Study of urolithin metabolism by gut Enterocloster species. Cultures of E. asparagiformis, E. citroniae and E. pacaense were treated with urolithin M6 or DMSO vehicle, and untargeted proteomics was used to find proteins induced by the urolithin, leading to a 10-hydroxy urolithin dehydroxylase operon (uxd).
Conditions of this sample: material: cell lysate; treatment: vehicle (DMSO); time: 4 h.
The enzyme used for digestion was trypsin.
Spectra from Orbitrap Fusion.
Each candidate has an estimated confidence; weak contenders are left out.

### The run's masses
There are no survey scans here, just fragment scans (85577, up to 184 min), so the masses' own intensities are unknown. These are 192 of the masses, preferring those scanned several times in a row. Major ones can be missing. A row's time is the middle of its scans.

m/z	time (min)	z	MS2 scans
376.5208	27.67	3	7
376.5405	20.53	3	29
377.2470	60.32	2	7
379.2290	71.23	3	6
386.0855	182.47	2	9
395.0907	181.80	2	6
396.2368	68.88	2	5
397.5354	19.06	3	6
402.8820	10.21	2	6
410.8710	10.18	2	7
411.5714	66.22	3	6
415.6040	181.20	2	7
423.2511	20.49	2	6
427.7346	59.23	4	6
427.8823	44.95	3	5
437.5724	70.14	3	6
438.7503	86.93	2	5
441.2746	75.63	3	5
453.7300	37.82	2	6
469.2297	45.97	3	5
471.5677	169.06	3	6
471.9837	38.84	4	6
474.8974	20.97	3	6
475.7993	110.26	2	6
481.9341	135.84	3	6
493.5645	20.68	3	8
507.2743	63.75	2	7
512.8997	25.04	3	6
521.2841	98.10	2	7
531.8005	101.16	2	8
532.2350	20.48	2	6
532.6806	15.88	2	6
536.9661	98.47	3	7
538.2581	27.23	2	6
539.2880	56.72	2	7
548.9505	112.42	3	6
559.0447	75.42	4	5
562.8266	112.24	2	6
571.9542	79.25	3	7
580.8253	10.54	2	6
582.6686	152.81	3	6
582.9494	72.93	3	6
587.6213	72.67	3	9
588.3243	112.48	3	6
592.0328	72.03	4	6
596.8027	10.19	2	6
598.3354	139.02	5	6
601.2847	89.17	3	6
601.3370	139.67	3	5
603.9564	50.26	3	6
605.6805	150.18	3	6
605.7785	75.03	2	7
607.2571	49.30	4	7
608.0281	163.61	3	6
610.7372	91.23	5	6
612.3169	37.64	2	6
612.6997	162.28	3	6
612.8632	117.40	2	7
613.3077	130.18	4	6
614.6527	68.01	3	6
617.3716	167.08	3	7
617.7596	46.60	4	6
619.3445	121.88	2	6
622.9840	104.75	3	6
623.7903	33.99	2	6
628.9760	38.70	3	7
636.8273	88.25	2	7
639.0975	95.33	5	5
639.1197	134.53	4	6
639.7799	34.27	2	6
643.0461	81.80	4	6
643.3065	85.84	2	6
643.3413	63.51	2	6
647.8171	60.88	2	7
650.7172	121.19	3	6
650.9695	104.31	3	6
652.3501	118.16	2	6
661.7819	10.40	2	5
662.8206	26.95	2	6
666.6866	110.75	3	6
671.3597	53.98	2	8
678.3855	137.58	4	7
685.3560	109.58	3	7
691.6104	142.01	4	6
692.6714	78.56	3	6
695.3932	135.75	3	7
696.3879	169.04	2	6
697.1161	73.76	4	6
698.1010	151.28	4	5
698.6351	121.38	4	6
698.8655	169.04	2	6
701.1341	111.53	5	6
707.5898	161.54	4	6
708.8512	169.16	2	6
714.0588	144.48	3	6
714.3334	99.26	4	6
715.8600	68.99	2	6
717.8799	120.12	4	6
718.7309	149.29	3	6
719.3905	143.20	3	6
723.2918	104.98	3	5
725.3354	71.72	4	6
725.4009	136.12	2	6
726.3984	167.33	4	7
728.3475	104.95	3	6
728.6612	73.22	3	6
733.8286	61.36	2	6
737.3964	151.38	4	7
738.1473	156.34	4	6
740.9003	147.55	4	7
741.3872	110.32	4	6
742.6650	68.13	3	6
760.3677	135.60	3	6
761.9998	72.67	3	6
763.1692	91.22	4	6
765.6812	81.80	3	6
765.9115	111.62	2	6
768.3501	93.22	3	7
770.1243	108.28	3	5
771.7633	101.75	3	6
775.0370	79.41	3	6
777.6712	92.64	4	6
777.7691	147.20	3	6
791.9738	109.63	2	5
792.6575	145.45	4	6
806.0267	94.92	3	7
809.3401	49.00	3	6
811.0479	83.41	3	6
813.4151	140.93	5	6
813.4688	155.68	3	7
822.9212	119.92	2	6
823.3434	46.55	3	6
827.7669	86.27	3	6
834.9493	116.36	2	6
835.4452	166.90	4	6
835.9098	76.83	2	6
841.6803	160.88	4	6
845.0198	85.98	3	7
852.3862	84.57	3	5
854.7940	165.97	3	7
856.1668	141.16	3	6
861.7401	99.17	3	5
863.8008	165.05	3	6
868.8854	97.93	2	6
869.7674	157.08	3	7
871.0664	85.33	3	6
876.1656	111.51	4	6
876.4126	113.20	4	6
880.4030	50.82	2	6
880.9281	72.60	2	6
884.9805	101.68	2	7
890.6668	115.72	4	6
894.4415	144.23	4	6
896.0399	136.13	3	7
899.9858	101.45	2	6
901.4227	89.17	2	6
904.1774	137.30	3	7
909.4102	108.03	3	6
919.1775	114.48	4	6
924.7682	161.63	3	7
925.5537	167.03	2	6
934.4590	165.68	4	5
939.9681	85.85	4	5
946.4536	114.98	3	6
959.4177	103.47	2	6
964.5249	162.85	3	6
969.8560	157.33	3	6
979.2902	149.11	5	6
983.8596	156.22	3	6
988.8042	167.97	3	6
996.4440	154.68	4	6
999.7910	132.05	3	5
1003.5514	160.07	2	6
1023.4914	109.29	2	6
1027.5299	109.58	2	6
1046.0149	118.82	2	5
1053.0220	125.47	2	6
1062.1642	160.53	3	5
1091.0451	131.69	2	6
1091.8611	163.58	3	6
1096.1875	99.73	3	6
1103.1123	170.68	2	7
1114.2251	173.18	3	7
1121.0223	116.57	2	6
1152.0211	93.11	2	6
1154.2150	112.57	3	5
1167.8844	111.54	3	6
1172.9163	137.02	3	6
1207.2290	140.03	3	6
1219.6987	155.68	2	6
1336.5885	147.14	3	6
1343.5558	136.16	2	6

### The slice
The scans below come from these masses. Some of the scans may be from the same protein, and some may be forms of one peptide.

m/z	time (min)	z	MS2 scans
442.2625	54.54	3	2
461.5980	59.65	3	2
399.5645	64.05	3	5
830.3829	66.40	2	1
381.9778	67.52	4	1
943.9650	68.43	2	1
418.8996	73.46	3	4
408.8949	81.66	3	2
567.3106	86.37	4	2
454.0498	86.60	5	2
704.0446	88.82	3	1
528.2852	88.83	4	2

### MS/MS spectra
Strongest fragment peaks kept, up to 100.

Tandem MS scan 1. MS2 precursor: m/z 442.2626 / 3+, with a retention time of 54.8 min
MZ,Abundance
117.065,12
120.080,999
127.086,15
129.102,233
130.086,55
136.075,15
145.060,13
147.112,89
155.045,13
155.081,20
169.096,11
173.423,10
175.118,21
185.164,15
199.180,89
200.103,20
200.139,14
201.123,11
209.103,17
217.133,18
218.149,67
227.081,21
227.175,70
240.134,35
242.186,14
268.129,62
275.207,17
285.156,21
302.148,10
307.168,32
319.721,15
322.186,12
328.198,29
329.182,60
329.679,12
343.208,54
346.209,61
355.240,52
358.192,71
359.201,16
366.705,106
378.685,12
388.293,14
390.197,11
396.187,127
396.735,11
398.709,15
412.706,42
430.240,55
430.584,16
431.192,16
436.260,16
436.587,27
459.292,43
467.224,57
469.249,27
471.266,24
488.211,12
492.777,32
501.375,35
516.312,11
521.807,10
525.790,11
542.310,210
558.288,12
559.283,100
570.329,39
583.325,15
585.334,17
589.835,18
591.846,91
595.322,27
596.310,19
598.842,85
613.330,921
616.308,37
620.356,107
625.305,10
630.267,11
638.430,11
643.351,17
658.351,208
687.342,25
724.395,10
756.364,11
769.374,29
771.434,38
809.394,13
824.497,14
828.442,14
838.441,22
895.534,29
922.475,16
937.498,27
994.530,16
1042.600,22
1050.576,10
Fragment ions:
ion	m/z
y1 +K	147.112
y2 +K	275.207
y3 +L	388.293
y4 +L	501.375
y5 +H	638.430
y5++	319.721
y6++ +A	355.240
y7 +D	824.497
y8 +A	895.534
y9 +F	1042.600
y9++	521.807
y10++ +P	570.329
y11++ +G	598.842
b4	430.240
b6 +AD	616.308
b7 +A	687.342
b8++ +H	412.706
b9 +L	937.498
b9++	469.249
b10 +L	1050.576
b10++	525.790
b11++ +K	589.835
y1-H2O	129.102
y1-NH3	130.086
b2-NH3	169.096
precursor-H2O+++	436.260
precursor-NH3+++	436.587
GPF internal	302.148
AHL internal	322.186
PFAD internal	431.192
imm F	120.080
Best candidate: KGPFADAHLLKK
Match probability: 99%
From: Small ribosomal subunit protein uS19 (rpsS, A0A3E2V8J6, Enterocloster citroniae)

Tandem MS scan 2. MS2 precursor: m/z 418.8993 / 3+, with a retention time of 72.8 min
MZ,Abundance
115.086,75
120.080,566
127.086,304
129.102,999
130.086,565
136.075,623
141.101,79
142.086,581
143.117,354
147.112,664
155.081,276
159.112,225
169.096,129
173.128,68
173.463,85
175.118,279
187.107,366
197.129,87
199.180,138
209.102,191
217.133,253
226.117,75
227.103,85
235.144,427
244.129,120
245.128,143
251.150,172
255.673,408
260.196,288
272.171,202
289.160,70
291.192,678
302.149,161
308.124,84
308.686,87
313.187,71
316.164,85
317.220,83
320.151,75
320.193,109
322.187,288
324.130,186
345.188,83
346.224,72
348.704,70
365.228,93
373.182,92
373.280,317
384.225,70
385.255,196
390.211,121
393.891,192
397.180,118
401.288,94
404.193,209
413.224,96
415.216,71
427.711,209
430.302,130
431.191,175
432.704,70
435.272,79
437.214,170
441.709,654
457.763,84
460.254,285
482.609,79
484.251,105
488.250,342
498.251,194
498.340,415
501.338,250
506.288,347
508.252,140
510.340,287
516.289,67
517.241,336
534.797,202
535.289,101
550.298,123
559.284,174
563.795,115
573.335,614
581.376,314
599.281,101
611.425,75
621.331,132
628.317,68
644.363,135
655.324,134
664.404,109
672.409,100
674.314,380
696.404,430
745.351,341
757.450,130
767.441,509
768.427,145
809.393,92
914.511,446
Fragment ions:
ion	m/z
y1 +K	147.112
y2 +L	260.196
y3 +L	373.280
y4 +H	510.340
y4++	255.673
y5 +A	581.376
y5++	291.192
y6 +D	696.404
y6++	348.704
y7 +A	767.441
y7++	384.225
y8 +F	914.511
y8++	457.763
y9++ +P	506.288
y10++ +G	534.797
b2 +K[+58.0055]G	244.129
b4 +PF	488.250
b5 +A	559.284
b6 +D	674.314
b7 +A	745.351
b7++	373.182
b8++ +H	441.709
b9++ +L	498.251
y1-H2O	129.102
y1-NH3	130.086
b2-H2O	226.117
b2-NH3	227.103
b8-H2O++	432.704
a1	159.112
a3	313.187
a4	460.254
precursor-NH3+++	413.224
GP-CO internal	127.086
GP internal	155.081
AH internal	209.102
PF-CO internal	217.133
PF internal	245.128
HL internal	251.150
GPF internal	302.149
PFA internal	316.164
AHL internal	322.187
DAH internal	324.130
PFAD internal	431.191
AHLL internal	435.272
DAHL internal	437.214
imm F	120.080
Best candidate: K[+58.0055]GPFADAHLLK
Match probability: 75%
From: Small ribosomal subunit protein uS19 (rpsS, A0A3E2V8J6, Enterocloster citroniae), if the peptide is right

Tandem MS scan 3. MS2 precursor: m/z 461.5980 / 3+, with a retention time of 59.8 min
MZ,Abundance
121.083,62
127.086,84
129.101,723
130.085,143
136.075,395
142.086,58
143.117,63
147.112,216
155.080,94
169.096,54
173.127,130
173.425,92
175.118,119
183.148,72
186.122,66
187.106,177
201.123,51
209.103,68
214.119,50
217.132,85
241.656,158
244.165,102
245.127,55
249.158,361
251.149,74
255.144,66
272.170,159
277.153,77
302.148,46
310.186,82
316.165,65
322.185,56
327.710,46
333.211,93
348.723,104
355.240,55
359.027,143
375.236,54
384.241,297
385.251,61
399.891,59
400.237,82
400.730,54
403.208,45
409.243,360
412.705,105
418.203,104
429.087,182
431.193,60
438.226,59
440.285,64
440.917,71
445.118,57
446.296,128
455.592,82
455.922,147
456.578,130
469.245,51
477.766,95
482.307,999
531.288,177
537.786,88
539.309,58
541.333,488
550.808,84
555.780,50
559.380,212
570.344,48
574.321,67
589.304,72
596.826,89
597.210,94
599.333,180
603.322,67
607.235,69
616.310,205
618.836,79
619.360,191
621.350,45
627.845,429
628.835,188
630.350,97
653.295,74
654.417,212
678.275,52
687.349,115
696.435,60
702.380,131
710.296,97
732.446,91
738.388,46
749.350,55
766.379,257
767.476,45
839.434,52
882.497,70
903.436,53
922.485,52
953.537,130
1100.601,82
Compared with scan 1, this peptide measures about 58.01 Da heavier. Shared peaks include that scan's b6, b7, b8++, b9++ and y1. Shifted by that mass, divided by the ion's charge: that scan's b11++ to 618.836, y2 to 333.211, y3 to 446.296, y4 to 559.380, y5 to 696.435.
Fragment ions:
ion	m/z
y1 +K	147.112
y2 +K[+58.0055]	333.211
y3 +L	446.296
y4 +L	559.380
y5 +H	696.435
y5++	348.723
y6 +A	767.476
y6++	384.241
y7 +D	882.497
y8 +A	953.537
y9 +F	1100.601
y9++	550.808
y10++ +P	599.333
y10+++	399.891
y11++ +G	627.845
b2 +KG	186.122
b6	616.310
b7 +A	687.349
b8++ +H	412.705
b9++ +L	469.245
b11++ +LK[+58.0055]	618.836
y1-H2O	129.101
y1-NH3	130.085
b2-NH3	169.096
precursor-H2O+++	455.592
precursor-NH3+++	455.922
GPF internal	302.148
PFA internal	316.165
AHL internal	322.185
PFAD internal	431.193
Best candidate: KGPFADAHLLK[+58.0055]K
Match probability: 75%
From: Small ribosomal subunit protein uS19 (rpsS, A0A3E2V8J6, Enterocloster citroniae), if the peptide is right

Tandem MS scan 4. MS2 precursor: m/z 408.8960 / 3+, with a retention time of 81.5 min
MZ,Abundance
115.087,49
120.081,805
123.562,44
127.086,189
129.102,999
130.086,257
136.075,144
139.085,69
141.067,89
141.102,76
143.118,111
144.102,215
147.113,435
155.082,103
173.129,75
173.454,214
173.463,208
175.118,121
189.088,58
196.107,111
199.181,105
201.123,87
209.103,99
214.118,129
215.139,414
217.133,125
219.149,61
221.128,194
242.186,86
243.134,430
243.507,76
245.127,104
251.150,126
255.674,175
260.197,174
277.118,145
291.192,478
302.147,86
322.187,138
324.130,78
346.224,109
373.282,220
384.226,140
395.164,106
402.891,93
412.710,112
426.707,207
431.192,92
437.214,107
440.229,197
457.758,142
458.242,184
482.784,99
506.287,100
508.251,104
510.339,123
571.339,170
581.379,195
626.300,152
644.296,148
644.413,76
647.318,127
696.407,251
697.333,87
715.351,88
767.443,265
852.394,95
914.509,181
Fragment ions:
ion	m/z
y1 +K	147.113
y2 +L	260.197
y3 +L	373.282
y4 +H	510.339
y4++	255.674
y5 +A	581.379
y5++	291.192
y6 +D	696.407
y7 +A	767.443
y7++	384.226
y8 +F	914.509
y8++	457.758
y9++ +P	506.287
b2 +[+27.9949]-KG	214.118
b4 +PF	458.242
b6 +AD	644.296
b7 +A	715.351
b8 +H	852.394
b8++	426.707
y1-NH3	130.086
y2-H2O	242.186
b2-H2O	196.107
b4-H2O	440.229
b6-H2O	626.300
b7-H2O	697.333
a1	129.102
precursor-H2O+++	402.891
GP-CO internal	127.086
GP internal	155.082
AH internal	209.103
PF-CO internal	217.133
PF internal	245.127
HL internal	251.150
AHL internal	322.187
DAH internal	324.130
PFAD internal	431.192
DAHL internal	437.214
imm F	120.081
Best candidate: [+27.9949]-KGPFADAHLLK
Match probability: 90%
From: Small ribosomal subunit protein uS19 (rpsS, A0A3E2V8J6, Enterocloster citroniae)

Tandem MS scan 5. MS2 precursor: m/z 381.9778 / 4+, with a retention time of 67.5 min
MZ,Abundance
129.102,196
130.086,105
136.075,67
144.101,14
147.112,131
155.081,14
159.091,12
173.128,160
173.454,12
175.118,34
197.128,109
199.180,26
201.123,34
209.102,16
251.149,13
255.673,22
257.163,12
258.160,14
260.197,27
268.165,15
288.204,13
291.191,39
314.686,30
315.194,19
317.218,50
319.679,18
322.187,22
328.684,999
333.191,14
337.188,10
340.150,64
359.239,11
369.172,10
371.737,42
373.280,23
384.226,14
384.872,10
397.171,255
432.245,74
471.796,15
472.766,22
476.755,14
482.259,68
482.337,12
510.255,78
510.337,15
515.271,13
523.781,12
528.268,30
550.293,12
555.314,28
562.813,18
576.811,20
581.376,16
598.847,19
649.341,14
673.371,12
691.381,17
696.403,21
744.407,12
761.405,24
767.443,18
Compared with scan 4, the neutral mass is about 300.22 Da heavier. Recurring here: scan 4's y3, y4, y4++, y5, y5++, y6, y7 and y7++. Moved by the same mass, divided by the ion's charge: scan 4's b8++ to 576.811 (b11++ here).
Fragment ions:
ion	m/z
y1 +K	147.112
y2 +L	260.197
y3 +L	373.280
y4 +H	510.337
y4++	255.673
y5 +A	581.376
y5++	291.191
y6 +D	696.403
y7 +A	767.443
y7++	384.226
y11++	598.847
b2 +SL	201.123
b9++	472.766
b11++ +AH	576.811
b11+++	384.872
y1-H2O	129.102
y1-NH3	130.086
a2	173.128
AHL internal	322.187
Best candidate: SLKKGPFADAHLLK
Match probability: 99%
From: Small ribosomal subunit protein uS19 (rpsS, A0A3E2V8J6, Enterocloster citroniae)

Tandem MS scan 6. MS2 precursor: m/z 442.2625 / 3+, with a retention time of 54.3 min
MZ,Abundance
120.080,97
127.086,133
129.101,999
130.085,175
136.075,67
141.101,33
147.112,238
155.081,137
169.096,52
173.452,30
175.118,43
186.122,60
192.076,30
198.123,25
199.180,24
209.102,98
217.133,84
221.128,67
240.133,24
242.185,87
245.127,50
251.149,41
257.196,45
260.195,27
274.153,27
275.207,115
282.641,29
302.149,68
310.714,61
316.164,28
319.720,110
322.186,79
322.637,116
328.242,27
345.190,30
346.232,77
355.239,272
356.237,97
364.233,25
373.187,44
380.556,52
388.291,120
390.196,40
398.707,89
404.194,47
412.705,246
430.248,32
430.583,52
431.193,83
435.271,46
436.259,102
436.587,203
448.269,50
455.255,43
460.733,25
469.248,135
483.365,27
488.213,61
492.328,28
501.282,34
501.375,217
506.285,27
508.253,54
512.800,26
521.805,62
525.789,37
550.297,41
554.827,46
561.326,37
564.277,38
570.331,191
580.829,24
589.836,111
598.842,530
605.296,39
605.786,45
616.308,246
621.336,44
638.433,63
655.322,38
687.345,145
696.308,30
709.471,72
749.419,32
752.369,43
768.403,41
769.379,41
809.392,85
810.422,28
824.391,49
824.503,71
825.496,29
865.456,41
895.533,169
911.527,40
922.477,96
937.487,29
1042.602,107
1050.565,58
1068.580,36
The same precursor as scan 1 and at about the same time. The peaks in common include that scan's y5++, y6++, y7, y8, y9, y9++, y10++ and y11++.
Fragment ions:
ion	m/z
y1 +K	147.112
y2 +K	275.207
y3 +L	388.291
y4 +L	501.375
y5 +H	638.433
y5++	319.720
y6 +A	709.471
y6++	355.239
y7 +D	824.503
y8 +A	895.533
y8++	448.269
y9 +F	1042.602
y9++	521.805
y10++ +P	570.331
y10+++	380.556
y11++ +G	598.842
b2 +KG	186.122
b4 +PF	430.248
b5 +A	501.282
b6 +D	616.308
b7 +A	687.345
b8++ +H	412.705
b9 +L	937.487
b9++	469.248
b10 +L	1050.565
b10++	525.789
b11++ +K	589.836
y1-H2O	129.101
y1-NH3	130.085
y2-H2O	257.196
y4-H2O	483.365
y9-H2O++	512.800
y10-H2O++	561.326
b2-NH3	169.096
b8-NH3++	404.194
b9-NH3++	460.733
b11-H2O++	580.829
precursor-H2O+++	436.259
precursor-NH3+++	436.587
GP-CO internal	127.086
GP internal	155.081
AH internal	209.102
PF-CO internal	217.133
LK internal	242.185
PF internal	245.127
HL internal	251.149
GPF internal	302.149
PFA internal	316.164
AHL internal	322.186
HLL internal	364.233
GPFA internal	373.187
PFAD internal	431.193
AHLL internal	435.271
HLLK internal	492.328
imm F	120.080
Best candidate: KGPFADAHLLKK
Match probability: 99%
From: Small ribosomal subunit protein uS19 (rpsS, A0A3E2V8J6, Enterocloster citroniae)

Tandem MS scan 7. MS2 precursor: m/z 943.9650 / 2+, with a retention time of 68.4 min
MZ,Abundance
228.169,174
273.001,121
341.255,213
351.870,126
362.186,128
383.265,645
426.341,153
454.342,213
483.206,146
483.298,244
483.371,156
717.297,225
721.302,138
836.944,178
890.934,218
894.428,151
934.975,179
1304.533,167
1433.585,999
Fragment ions:
ion	m/z
y6	721.302
y12	1433.585
y12++	717.297
y15++ +KIL	894.428
b2 +VK	228.169
b3 +I	341.255
b4 +L	454.342
a4	426.341
Best candidate: VKILPEEEEVSEDDQK
Match probability: 90%
From: DNA-directed RNA polymerase subunit omega (rpoZ, C0D0N4, [Clostridium] asparagiforme)

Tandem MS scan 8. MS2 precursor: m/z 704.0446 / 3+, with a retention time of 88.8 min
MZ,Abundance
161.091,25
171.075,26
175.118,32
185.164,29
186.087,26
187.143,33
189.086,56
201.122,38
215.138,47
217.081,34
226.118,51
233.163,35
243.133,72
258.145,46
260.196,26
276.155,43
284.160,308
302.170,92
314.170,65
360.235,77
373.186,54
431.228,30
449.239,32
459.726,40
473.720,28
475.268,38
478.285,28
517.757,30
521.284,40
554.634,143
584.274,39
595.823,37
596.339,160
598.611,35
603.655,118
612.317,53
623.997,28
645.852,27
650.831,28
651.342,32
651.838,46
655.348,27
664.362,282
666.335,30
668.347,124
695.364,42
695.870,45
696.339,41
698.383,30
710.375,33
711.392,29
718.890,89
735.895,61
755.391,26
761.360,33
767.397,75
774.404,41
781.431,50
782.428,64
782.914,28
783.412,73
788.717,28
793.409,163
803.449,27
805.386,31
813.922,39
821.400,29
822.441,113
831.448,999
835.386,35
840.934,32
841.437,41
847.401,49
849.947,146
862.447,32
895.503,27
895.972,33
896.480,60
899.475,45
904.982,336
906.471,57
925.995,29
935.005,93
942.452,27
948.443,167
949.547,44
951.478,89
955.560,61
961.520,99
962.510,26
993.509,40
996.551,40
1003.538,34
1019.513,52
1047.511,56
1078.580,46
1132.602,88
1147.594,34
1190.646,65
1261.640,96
Fragment ions:
ion	m/z
y3 +GRK	360.235
y4 +D	475.268
y5 +H	612.317
y6 +V	711.392
y7 +A	782.428
y8 +I	895.503
y9 +T	996.551
y11 +GH	1190.646
y11++	595.823
y13++ +FV	718.890
y14++ +Q	782.914
y15++ +P	831.448
y16++ +F	904.982
y16+++	603.655
y17++ +I	961.520
b2 +ST	189.086
b3 +I	302.170
b4 +F	449.239
y13-NH3++	710.375
y14-NH3++	774.404
y15-H2O++	822.441
y16-H2O++	895.972
y16-NH3++	896.480
y18-NH3++	1003.538
b2-H2O	171.075
b3-H2O	284.160
b4-H2O	431.228
a2	161.091
TI-CO internal	187.143
TI internal	215.138
PQ internal	226.118
FPQ internal	373.186
PQFVGH internal	666.335
Best candidate: STIFPQFVGHTIAVHDGRK
Match probability: 99%
From: a variant or close relative of Small ribosomal subunit protein uS19 (rpsS, A0A3E2V8J6, Enterocloster citroniae)

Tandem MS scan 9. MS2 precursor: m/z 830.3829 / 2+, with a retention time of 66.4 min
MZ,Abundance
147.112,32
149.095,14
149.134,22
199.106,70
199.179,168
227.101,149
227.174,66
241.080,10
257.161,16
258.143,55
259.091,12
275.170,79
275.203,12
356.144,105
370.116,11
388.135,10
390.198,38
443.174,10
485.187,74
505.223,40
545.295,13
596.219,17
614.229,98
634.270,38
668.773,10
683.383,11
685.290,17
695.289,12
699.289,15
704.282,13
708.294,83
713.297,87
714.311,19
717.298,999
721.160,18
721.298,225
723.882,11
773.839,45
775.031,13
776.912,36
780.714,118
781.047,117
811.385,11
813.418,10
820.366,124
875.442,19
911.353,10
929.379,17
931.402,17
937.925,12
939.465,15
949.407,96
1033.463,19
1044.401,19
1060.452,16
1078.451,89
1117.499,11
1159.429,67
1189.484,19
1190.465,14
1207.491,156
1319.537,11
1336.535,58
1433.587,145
Against scan 7, the neutral mass is about 227.16 Da lighter. Shared peaks include that scan's y6, y12 and y12++. Moved by the same mass: scan 7's b4 to 227.174 (b2 here).
Fragment ions:
ion	m/z
y1 +K	147.112
y2 +Q	275.170
y3 +D	390.198
y4 +D	505.223
y5 +E	634.270
y6 +S	721.298
y7 +V	820.366
y8 +E	949.407
y9 +E	1078.451
y10 +E	1207.491
y11 +E	1336.535
y11++	668.773
y12 +P	1433.587
y12++	717.298
y13++ +L	773.839
b2 +IL	227.174
b8	939.465
y2-H2O	257.161
y2-NH3	258.143
y8-H2O	931.402
y10-H2O	1189.484
y10-NH3	1190.465
y12-H2O++	708.294
a2	199.179
PE-CO internal	199.106
PE internal	227.101
EE-H2O internal	241.080
EE internal	259.091
PEE internal	356.144
EEE internal	388.135
PEEE internal	485.187
PEEEE internal	614.229
PEEEEV internal	713.297
Best candidate: ILPEEEEVSEDDQK
Match probability: 99%
From: DNA-directed RNA polymerase subunit omega (rpoZ, C0D0N4, [Clostridium] asparagiforme)

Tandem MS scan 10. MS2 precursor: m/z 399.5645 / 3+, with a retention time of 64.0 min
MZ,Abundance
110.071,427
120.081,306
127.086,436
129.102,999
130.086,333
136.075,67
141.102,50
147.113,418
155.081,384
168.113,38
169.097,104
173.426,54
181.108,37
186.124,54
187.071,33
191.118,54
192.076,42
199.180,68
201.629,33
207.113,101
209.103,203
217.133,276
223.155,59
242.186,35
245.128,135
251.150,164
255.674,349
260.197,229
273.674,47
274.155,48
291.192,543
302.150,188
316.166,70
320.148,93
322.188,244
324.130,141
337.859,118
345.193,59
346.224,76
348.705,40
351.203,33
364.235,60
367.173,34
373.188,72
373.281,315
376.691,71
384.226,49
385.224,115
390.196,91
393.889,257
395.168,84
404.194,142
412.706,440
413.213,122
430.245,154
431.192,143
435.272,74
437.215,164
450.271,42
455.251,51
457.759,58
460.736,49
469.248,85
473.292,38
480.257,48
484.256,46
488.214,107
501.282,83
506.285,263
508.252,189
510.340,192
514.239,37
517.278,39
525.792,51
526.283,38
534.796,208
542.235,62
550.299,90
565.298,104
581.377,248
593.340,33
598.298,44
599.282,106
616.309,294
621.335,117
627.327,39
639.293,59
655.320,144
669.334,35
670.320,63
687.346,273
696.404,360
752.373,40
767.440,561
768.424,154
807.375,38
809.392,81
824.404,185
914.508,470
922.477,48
Relative to scan 4, the neutral mass is about 27.99 Da lighter. Recurring here: that scan's y5, y5++, y6, y7, y7++, y8, y8++ and y9++. Shifted by that mass: that scan's b2 to 186.124, b4 to 430.245, b6 to 616.309, b7 to 687.346, b8 to 824.404.
Fragment ions:
ion	m/z
y1 +K	147.113
y2 +L	260.197
y3 +L	373.281
y4 +H	510.340
y4++	255.674
y5 +A	581.377
y5++	291.192
y6 +D	696.404
y6++	348.705
y7 +A	767.440
y7++	384.226
y8 +F	914.508
y8++	457.759
y9++ +P	506.285
y9+++	337.859
y10++ +G	534.796
b2 +KG	186.124
b4 +PF	430.245
b5 +A	501.282
b6 +D	616.309
b7 +A	687.346
b8 +H	824.404
b8++	412.706
b9++ +L	469.248
b10++ +L	525.792
y1-H2O	129.102
y1-NH3	130.086
y2-H2O	242.186
y10-NH3++	526.283
b2-H2O	168.113
b2-NH3	169.097
b4-NH3++	207.113
b5-NH3	484.256
b6-H2O	598.298
b6-NH3	599.282
b7-H2O	669.334
b7-NH3	670.320
b8-NH3	807.375
b8-NH3++	404.194
b9-NH3++	460.736
b10-NH3++	517.278
precursor-NH3+++	393.889
GP-CO internal	127.086
GP internal	155.081
AH-CO internal	181.108
AD internal	187.071
AH internal	209.103
PF-CO internal	217.133
HL-CO internal	223.155
PF internal	245.128
HL internal	251.150
GPF internal	302.150
PFA internal	316.166
AHL internal	322.188
DAH internal	324.130
HLL internal	364.235
GPFA internal	373.188
ADAH internal	395.168
PFAD internal	431.192
AHLL internal	435.272
DAHL internal	437.215
PFADAH internal	639.293
imm H	110.071
imm F	120.081
Best candidate: KGPFADAHLLK
Match probability: 99%
From: Small ribosomal subunit protein uS19 (rpsS, A0A3E2V8J6, Enterocloster citroniae)

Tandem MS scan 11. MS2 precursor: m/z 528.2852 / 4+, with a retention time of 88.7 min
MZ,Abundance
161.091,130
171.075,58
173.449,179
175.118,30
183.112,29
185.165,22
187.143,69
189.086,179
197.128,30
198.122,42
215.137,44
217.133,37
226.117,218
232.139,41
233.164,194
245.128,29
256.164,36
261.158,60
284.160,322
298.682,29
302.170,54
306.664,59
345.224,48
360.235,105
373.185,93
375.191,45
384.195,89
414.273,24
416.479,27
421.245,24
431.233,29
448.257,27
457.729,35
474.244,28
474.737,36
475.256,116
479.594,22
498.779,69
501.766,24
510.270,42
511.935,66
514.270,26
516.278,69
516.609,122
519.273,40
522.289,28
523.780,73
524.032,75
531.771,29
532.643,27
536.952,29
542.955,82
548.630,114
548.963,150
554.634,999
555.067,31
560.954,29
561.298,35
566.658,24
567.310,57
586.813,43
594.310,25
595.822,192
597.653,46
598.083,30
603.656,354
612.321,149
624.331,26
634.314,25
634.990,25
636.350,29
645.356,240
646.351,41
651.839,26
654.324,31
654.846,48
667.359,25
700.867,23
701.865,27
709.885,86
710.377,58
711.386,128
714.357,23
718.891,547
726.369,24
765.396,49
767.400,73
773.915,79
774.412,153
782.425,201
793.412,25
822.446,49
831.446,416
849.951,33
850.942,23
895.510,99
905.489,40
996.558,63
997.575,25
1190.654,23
The same neutral mass as scan 8, in a different charge state and at about the same time. Recurring here: that scan's y6, y7, y8, y9, y11++, y13++, y15++ and y16+++.
Fragment ions:
ion	m/z
y3 +GRK	360.235
y5 +HD	612.321
y5++	306.664
y6 +V	711.386
y7 +A	782.425
y8 +I	895.510
y8++	448.257
y9 +T	996.558
y9++	498.779
y10++ +H	567.310
y11++ +G	595.822
y12++ +V	645.356
y13++ +F	718.891
y13+++	479.594
y15++ +PQ	831.446
y15+++	554.634
y16+++ +F	603.656
b2 +ST	189.086
b3 +I	302.170
y5-H2O	594.310
y7-NH3	765.396
y11-H2O++	586.813
y12-H2O++	636.350
y13-H2O++	709.885
y13-NH3++	710.377
y14-H2O++	773.915
y14-NH3++	774.412
y15-H2O++	822.446
b2-H2O	171.075
b3-H2O	284.160
b4-H2O	431.233
a2	161.091
precursor-H2O++++	523.780
precursor-NH3++++	524.032
TI-CO internal	187.143
TI-H2O internal	197.128
PQ-CO internal	198.122
TI internal	215.137
FP-CO internal	217.133
PQ internal	226.117
IF-CO internal	233.164
FP internal	245.128
IF internal	261.158
FPQ internal	373.185
Best candidate: STIFPQFVGHTIAVHDGRK
Match probability: 99%
From: a variant or close relative of Small ribosomal subunit protein uS19 (rpsS, A0A3E2V8J6, Enterocloster citroniae)

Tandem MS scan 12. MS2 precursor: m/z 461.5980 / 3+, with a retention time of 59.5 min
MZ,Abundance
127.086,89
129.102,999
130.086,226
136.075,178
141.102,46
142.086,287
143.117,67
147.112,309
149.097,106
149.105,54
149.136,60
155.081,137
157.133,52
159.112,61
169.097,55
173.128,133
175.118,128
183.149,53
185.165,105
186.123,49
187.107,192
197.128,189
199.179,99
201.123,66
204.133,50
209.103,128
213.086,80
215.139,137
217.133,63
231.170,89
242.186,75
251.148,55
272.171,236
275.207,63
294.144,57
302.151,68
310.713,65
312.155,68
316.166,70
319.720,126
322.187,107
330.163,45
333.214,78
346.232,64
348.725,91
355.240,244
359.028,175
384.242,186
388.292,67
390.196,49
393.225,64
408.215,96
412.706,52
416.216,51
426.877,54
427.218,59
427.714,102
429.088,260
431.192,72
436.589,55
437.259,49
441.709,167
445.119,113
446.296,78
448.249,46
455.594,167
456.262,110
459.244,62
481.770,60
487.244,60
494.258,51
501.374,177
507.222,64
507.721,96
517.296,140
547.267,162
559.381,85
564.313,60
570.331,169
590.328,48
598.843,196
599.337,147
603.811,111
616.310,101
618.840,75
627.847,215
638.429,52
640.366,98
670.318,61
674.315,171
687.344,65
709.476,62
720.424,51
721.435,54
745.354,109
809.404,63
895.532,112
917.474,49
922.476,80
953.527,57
Fragment ions: nothing assigned
Best candidate: unassigned

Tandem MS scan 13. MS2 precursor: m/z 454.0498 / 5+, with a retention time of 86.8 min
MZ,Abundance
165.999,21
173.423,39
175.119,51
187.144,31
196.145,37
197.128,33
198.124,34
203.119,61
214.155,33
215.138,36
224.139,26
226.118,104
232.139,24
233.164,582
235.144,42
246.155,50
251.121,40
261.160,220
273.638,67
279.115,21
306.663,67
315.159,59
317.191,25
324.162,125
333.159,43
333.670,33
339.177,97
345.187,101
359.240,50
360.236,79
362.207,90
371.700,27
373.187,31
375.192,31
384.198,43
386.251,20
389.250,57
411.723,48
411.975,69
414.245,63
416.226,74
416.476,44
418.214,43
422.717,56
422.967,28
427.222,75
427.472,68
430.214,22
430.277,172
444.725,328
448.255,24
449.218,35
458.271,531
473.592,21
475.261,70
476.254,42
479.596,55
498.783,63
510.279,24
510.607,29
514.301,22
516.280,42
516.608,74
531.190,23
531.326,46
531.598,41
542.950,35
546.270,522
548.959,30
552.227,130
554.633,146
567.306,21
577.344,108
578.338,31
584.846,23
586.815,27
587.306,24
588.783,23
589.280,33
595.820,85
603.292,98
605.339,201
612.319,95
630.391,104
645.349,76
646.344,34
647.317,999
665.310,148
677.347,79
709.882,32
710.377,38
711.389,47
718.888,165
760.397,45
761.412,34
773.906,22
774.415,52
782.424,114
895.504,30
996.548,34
Against scan 8, this peptide measures about 156.10 Da heavier. Shared peaks include scan 8's y4, y5, y6, y7, y8, y9, y11++ and y13++. Moved by the same mass: that scan's b2 to 345.187 (b3 here), b3 to 458.271 (b4 here), b4 to 605.339 (b5 here).
Fragment ions:
ion	m/z
y3 +GRK	360.236
y4 +D	475.261
y5 +H	612.319
y5++	306.663
y6 +V	711.389
y7 +A	782.424
y8 +I	895.504
y8++	448.255
y9 +T	996.548
y9++	498.783
y11++ +GH	595.820
y12++ +V	645.349
y13++ +F	718.888
y13+++	479.596
y15+++ +PQ	554.633
b3 +RST	345.187
b4 +I	458.271
b5 +F	605.339
b10++	567.306
y11-H2O++	586.815
y11-NH3++	587.306
y13-H2O++	709.882
y13-NH3++	710.377
y14-H2O++	773.906
b12-H2O++	677.347
a3	317.191
a4	430.277
a5	577.344
TIF internal	362.207
FPQ internal	373.187
Best candidate: RSTIFPQFVGHTIAVHDGRK
Match probability: 99%
From: a variant or close relative of Small ribosomal subunit protein uS19 (rpsS, A0A3E2V8J6, Enterocloster citroniae)

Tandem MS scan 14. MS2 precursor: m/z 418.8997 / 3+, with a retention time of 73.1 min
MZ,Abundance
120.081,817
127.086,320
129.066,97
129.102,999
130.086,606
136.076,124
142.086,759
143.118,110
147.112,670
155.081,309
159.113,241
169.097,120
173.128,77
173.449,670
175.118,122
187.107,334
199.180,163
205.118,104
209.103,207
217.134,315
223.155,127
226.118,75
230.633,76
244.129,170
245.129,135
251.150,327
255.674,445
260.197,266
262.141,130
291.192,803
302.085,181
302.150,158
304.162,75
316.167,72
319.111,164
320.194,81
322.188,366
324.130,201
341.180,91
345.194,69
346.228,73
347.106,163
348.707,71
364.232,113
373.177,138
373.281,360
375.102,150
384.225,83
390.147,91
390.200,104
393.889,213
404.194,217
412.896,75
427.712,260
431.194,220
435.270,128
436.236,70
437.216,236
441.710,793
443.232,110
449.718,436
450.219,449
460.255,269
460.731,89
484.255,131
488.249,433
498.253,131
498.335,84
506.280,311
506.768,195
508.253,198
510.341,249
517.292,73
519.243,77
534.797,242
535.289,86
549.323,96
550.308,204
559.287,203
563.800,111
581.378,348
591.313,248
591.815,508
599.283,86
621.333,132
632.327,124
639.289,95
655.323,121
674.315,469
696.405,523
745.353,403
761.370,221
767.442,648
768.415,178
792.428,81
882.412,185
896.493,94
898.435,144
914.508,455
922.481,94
Compared with scan 10, the neutral mass is about 58.01 Da heavier. Shared peaks include scan 10's y5++, y6, y6++, y7, y7++, y8, y9++ and y10++. Moved by the same mass: that scan's b2 to 244.129, b4 to 488.249, b5 to 559.287, b6 to 674.315, b7 to 745.353.
Fragment ions:
ion	m/z
y1 +K	147.112
y2 +L	260.197
y3 +L	373.281
y4 +H	510.341
y4++	255.674
y5 +A	581.378
y5++	291.192
y6 +D	696.405
y6++	348.707
y7 +A	767.442
y7++	384.225
y8 +F	914.508
y9++ +P	506.280
y10++ +G	534.797
b2 +K[+58.0055]G	244.129
b3 +P	341.180
b4 +F	488.249
b5 +A	559.287
b6 +D	674.315
b7 +A	745.353
b7++	373.177
b8 +H	882.412
b8++	441.710
b9++ +L	498.253
y1-H2O	129.102
y1-NH3	130.086
y8-H2O	896.493
b2-H2O	226.118
a1	159.113
a4	460.255
precursor-H2O+++	412.896
GP-CO internal	127.086
GP internal	155.081
AH internal	209.103
PF-CO internal	217.134
HL-CO internal	223.155
PF internal	245.129
HL internal	251.150
GPF internal	302.150
PFA internal	316.167
AHL internal	322.188
DAH internal	324.130
HLL internal	364.232
PFAD internal	431.194
AHLL internal	435.270
DAHL internal	437.216
PFADAH internal	639.289
imm F	120.081
Best candidate: K[+58.0055]GPFADAHLLK
Match probability: 75%
From: Small ribosomal subunit protein uS19 (rpsS, A0A3E2V8J6, Enterocloster citroniae), if the peptide is right

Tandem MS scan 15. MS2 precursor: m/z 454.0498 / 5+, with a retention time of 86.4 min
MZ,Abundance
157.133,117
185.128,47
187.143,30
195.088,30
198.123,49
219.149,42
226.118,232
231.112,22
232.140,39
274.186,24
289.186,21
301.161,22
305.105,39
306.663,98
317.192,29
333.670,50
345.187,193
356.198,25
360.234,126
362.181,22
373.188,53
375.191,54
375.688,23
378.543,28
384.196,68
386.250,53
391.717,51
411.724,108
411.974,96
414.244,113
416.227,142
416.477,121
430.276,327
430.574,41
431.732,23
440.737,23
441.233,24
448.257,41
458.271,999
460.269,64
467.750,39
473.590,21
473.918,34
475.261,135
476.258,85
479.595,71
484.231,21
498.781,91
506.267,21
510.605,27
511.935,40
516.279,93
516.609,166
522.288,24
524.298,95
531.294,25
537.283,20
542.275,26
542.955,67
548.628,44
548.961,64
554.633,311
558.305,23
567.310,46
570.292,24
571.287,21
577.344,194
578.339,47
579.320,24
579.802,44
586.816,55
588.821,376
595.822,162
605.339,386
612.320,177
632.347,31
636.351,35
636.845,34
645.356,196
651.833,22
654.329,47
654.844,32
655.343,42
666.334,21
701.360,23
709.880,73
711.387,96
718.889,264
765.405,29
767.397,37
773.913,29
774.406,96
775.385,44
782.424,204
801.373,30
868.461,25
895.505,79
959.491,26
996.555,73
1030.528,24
Same precursor as scan 13 and at about the same time. Recurring here: that scan's y8++, y9, y9++, y11++, y12++, y13++, y13+++ and y15+++.
Fragment ions:
ion	m/z
y3 +GRK	360.234
y4 +D	475.261
y5 +H	612.320
y5++	306.663
y6 +V	711.387
y6++	356.198
y7 +A	782.424
y7++	391.717
y8 +I	895.505
y8++	448.257
y9 +T	996.555
y9++	498.781
y10+++ +H	378.543
y11++ +G	595.822
y12++ +V	645.356
y12+++	430.574
y13++ +F	718.889
y13+++	479.595
y15+++ +PQ	554.633
b3 +RST	345.187
b4 +I	458.271
b5 +F	605.339
b10++	567.310
b18+++	655.343
y7-NH3	765.405
y11-H2O++	586.816
y12-H2O++	636.351
y12-NH3++	636.845
y13-H2O++	709.880
y14-H2O++	773.913
y14-NH3++	774.406
b10-H2O++	558.305
a3	317.192
a4	430.276
a5	577.344
IA-CO internal	157.133
IA internal	185.128
GH internal	195.088
PQ-CO internal	198.123
PQ internal	226.118
FPQ internal	373.188
PQFVGH internal	666.334
Best candidate: RSTIFPQFVGHTIAVHDGRK
Match probability: 99%
From: a variant or close relative of Small ribosomal subunit protein uS19 (rpsS, A0A3E2V8J6, Enterocloster citroniae)

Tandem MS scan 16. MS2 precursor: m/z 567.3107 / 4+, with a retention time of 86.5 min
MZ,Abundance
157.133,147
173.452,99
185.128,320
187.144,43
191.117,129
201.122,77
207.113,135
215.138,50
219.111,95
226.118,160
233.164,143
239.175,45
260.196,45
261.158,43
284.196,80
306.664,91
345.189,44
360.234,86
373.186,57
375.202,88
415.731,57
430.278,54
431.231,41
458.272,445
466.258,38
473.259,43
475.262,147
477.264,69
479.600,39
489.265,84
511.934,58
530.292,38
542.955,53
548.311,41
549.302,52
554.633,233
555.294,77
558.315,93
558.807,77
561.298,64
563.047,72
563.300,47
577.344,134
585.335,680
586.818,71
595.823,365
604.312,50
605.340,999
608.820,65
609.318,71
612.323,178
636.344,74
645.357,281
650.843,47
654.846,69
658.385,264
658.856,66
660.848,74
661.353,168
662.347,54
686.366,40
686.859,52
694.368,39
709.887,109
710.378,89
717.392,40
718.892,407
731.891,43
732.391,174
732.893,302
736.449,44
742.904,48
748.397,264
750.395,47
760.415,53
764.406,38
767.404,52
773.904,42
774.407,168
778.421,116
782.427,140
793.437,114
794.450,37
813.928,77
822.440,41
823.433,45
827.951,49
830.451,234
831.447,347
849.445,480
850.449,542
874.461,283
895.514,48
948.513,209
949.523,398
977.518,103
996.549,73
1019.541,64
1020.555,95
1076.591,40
Same neutral mass as scan 13, at another charge and at about the same time. Recurring here: scan 13's y7, y8, y9, y11++, y12++, y13++, y13+++ and y15+++.
Fragment ions:
ion	m/z
y3 +GRK	360.234
y4 +D	475.262
y5 +H	612.323
y5++	306.664
y7 +AV	782.427
y8 +I	895.514
y9 +T	996.549
y11++ +GH	595.823
y12++ +V	645.357
y13++ +F	718.892
y13+++	479.600
y15++ +PQ	831.447
y15+++	554.633
b3 +RST	345.189
b4 +I	458.272
b5 +F	605.340
b7 +PQ	830.451
b7++	415.731
b8 +F	977.518
b8++	489.265
b9 +V	1076.591
b12++ +GHT	686.366
b13++ +I	742.904
b14++ +A	778.421
b15++ +V	827.951
b17+++ +HD	636.344
y6-NH3	694.368
y7-H2O	764.406
y10-H2O++	558.315
y10-NH3++	558.807
y11-H2O++	586.818
y13-H2O++	709.887
y13-NH3++	710.378
y14-NH3++	774.407
y15-H2O++	822.440
b9-NH3++	530.292
a4	430.278
a5	577.344
a8	949.523
precursor-NH3++++	563.047
TI-CO internal	187.144
TI internal	215.138
PQ internal	226.118
IF-CO internal	233.164
IF internal	261.158
FPQ internal	373.186
QFV internal	375.202
precursor-NH3++++ 13C	563.300
Best candidate: RSTIFPQFVGHTIAVHDGRK
Match probability: 99%
From: a variant or close relative of Small ribosomal subunit protein uS19 (rpsS, A0A3E2V8J6, Enterocloster citroniae)
Apparently also in the isolation window: LAVTYPEIAR, charge 2, m/z 566.82; its peaks: b2 185.128, b3 284.196, b5 548.311, y5 585.335, y6 748.397, y7 849.445, y8 948.513

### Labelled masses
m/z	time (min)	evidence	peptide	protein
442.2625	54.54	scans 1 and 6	KGPFADAHLLKK	rpsS
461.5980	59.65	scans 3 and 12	KGPFADAHLLK[+58.0055]K (uncertain)	rpsS, if the peptide is right
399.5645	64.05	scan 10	KGPFADAHLLK	rpsS
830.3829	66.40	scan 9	ILPEEEEVSEDDQK	rpoZ
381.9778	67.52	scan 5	SLKKGPFADAHLLK	rpsS
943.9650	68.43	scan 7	VKILPEEEEVSEDDQK	rpoZ
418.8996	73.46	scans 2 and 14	K[+58.0055]GPFADAHLLK (uncertain)	rpsS, if the peptide is right
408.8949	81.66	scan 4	[+27.9949]-KGPFADAHLLK	rpsS
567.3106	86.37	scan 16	RSTIFPQFVGHTIAVHDGRK	a variant or close relative of rpsS
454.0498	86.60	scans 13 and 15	RSTIFPQFVGHTIAVHDGRK	a variant or close relative of rpsS
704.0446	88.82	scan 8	STIFPQFVGHTIAVHDGRK	a variant or close relative of rpsS
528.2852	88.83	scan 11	STIFPQFVGHTIAVHDGRK	a variant or close relative of rpsS

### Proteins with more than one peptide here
- Scans 1, 4, 5, 6, 8, 10, 11, 13, 15 and 16: 5 peptides of Small ribosomal subunit protein uS19 (rpsS, A0A3E2V8J6, Enterocloster citroniae) or of its close relatives. Scans 2, 3 and 14 may belong here too.
- Scans 7 and 9: 2 peptides of DNA-directed RNA polymerase subunit omega (rpoZ, C0D0N4, [Clostridium] asparagiforme). These scans cover residues 71-86 of its 86 residues.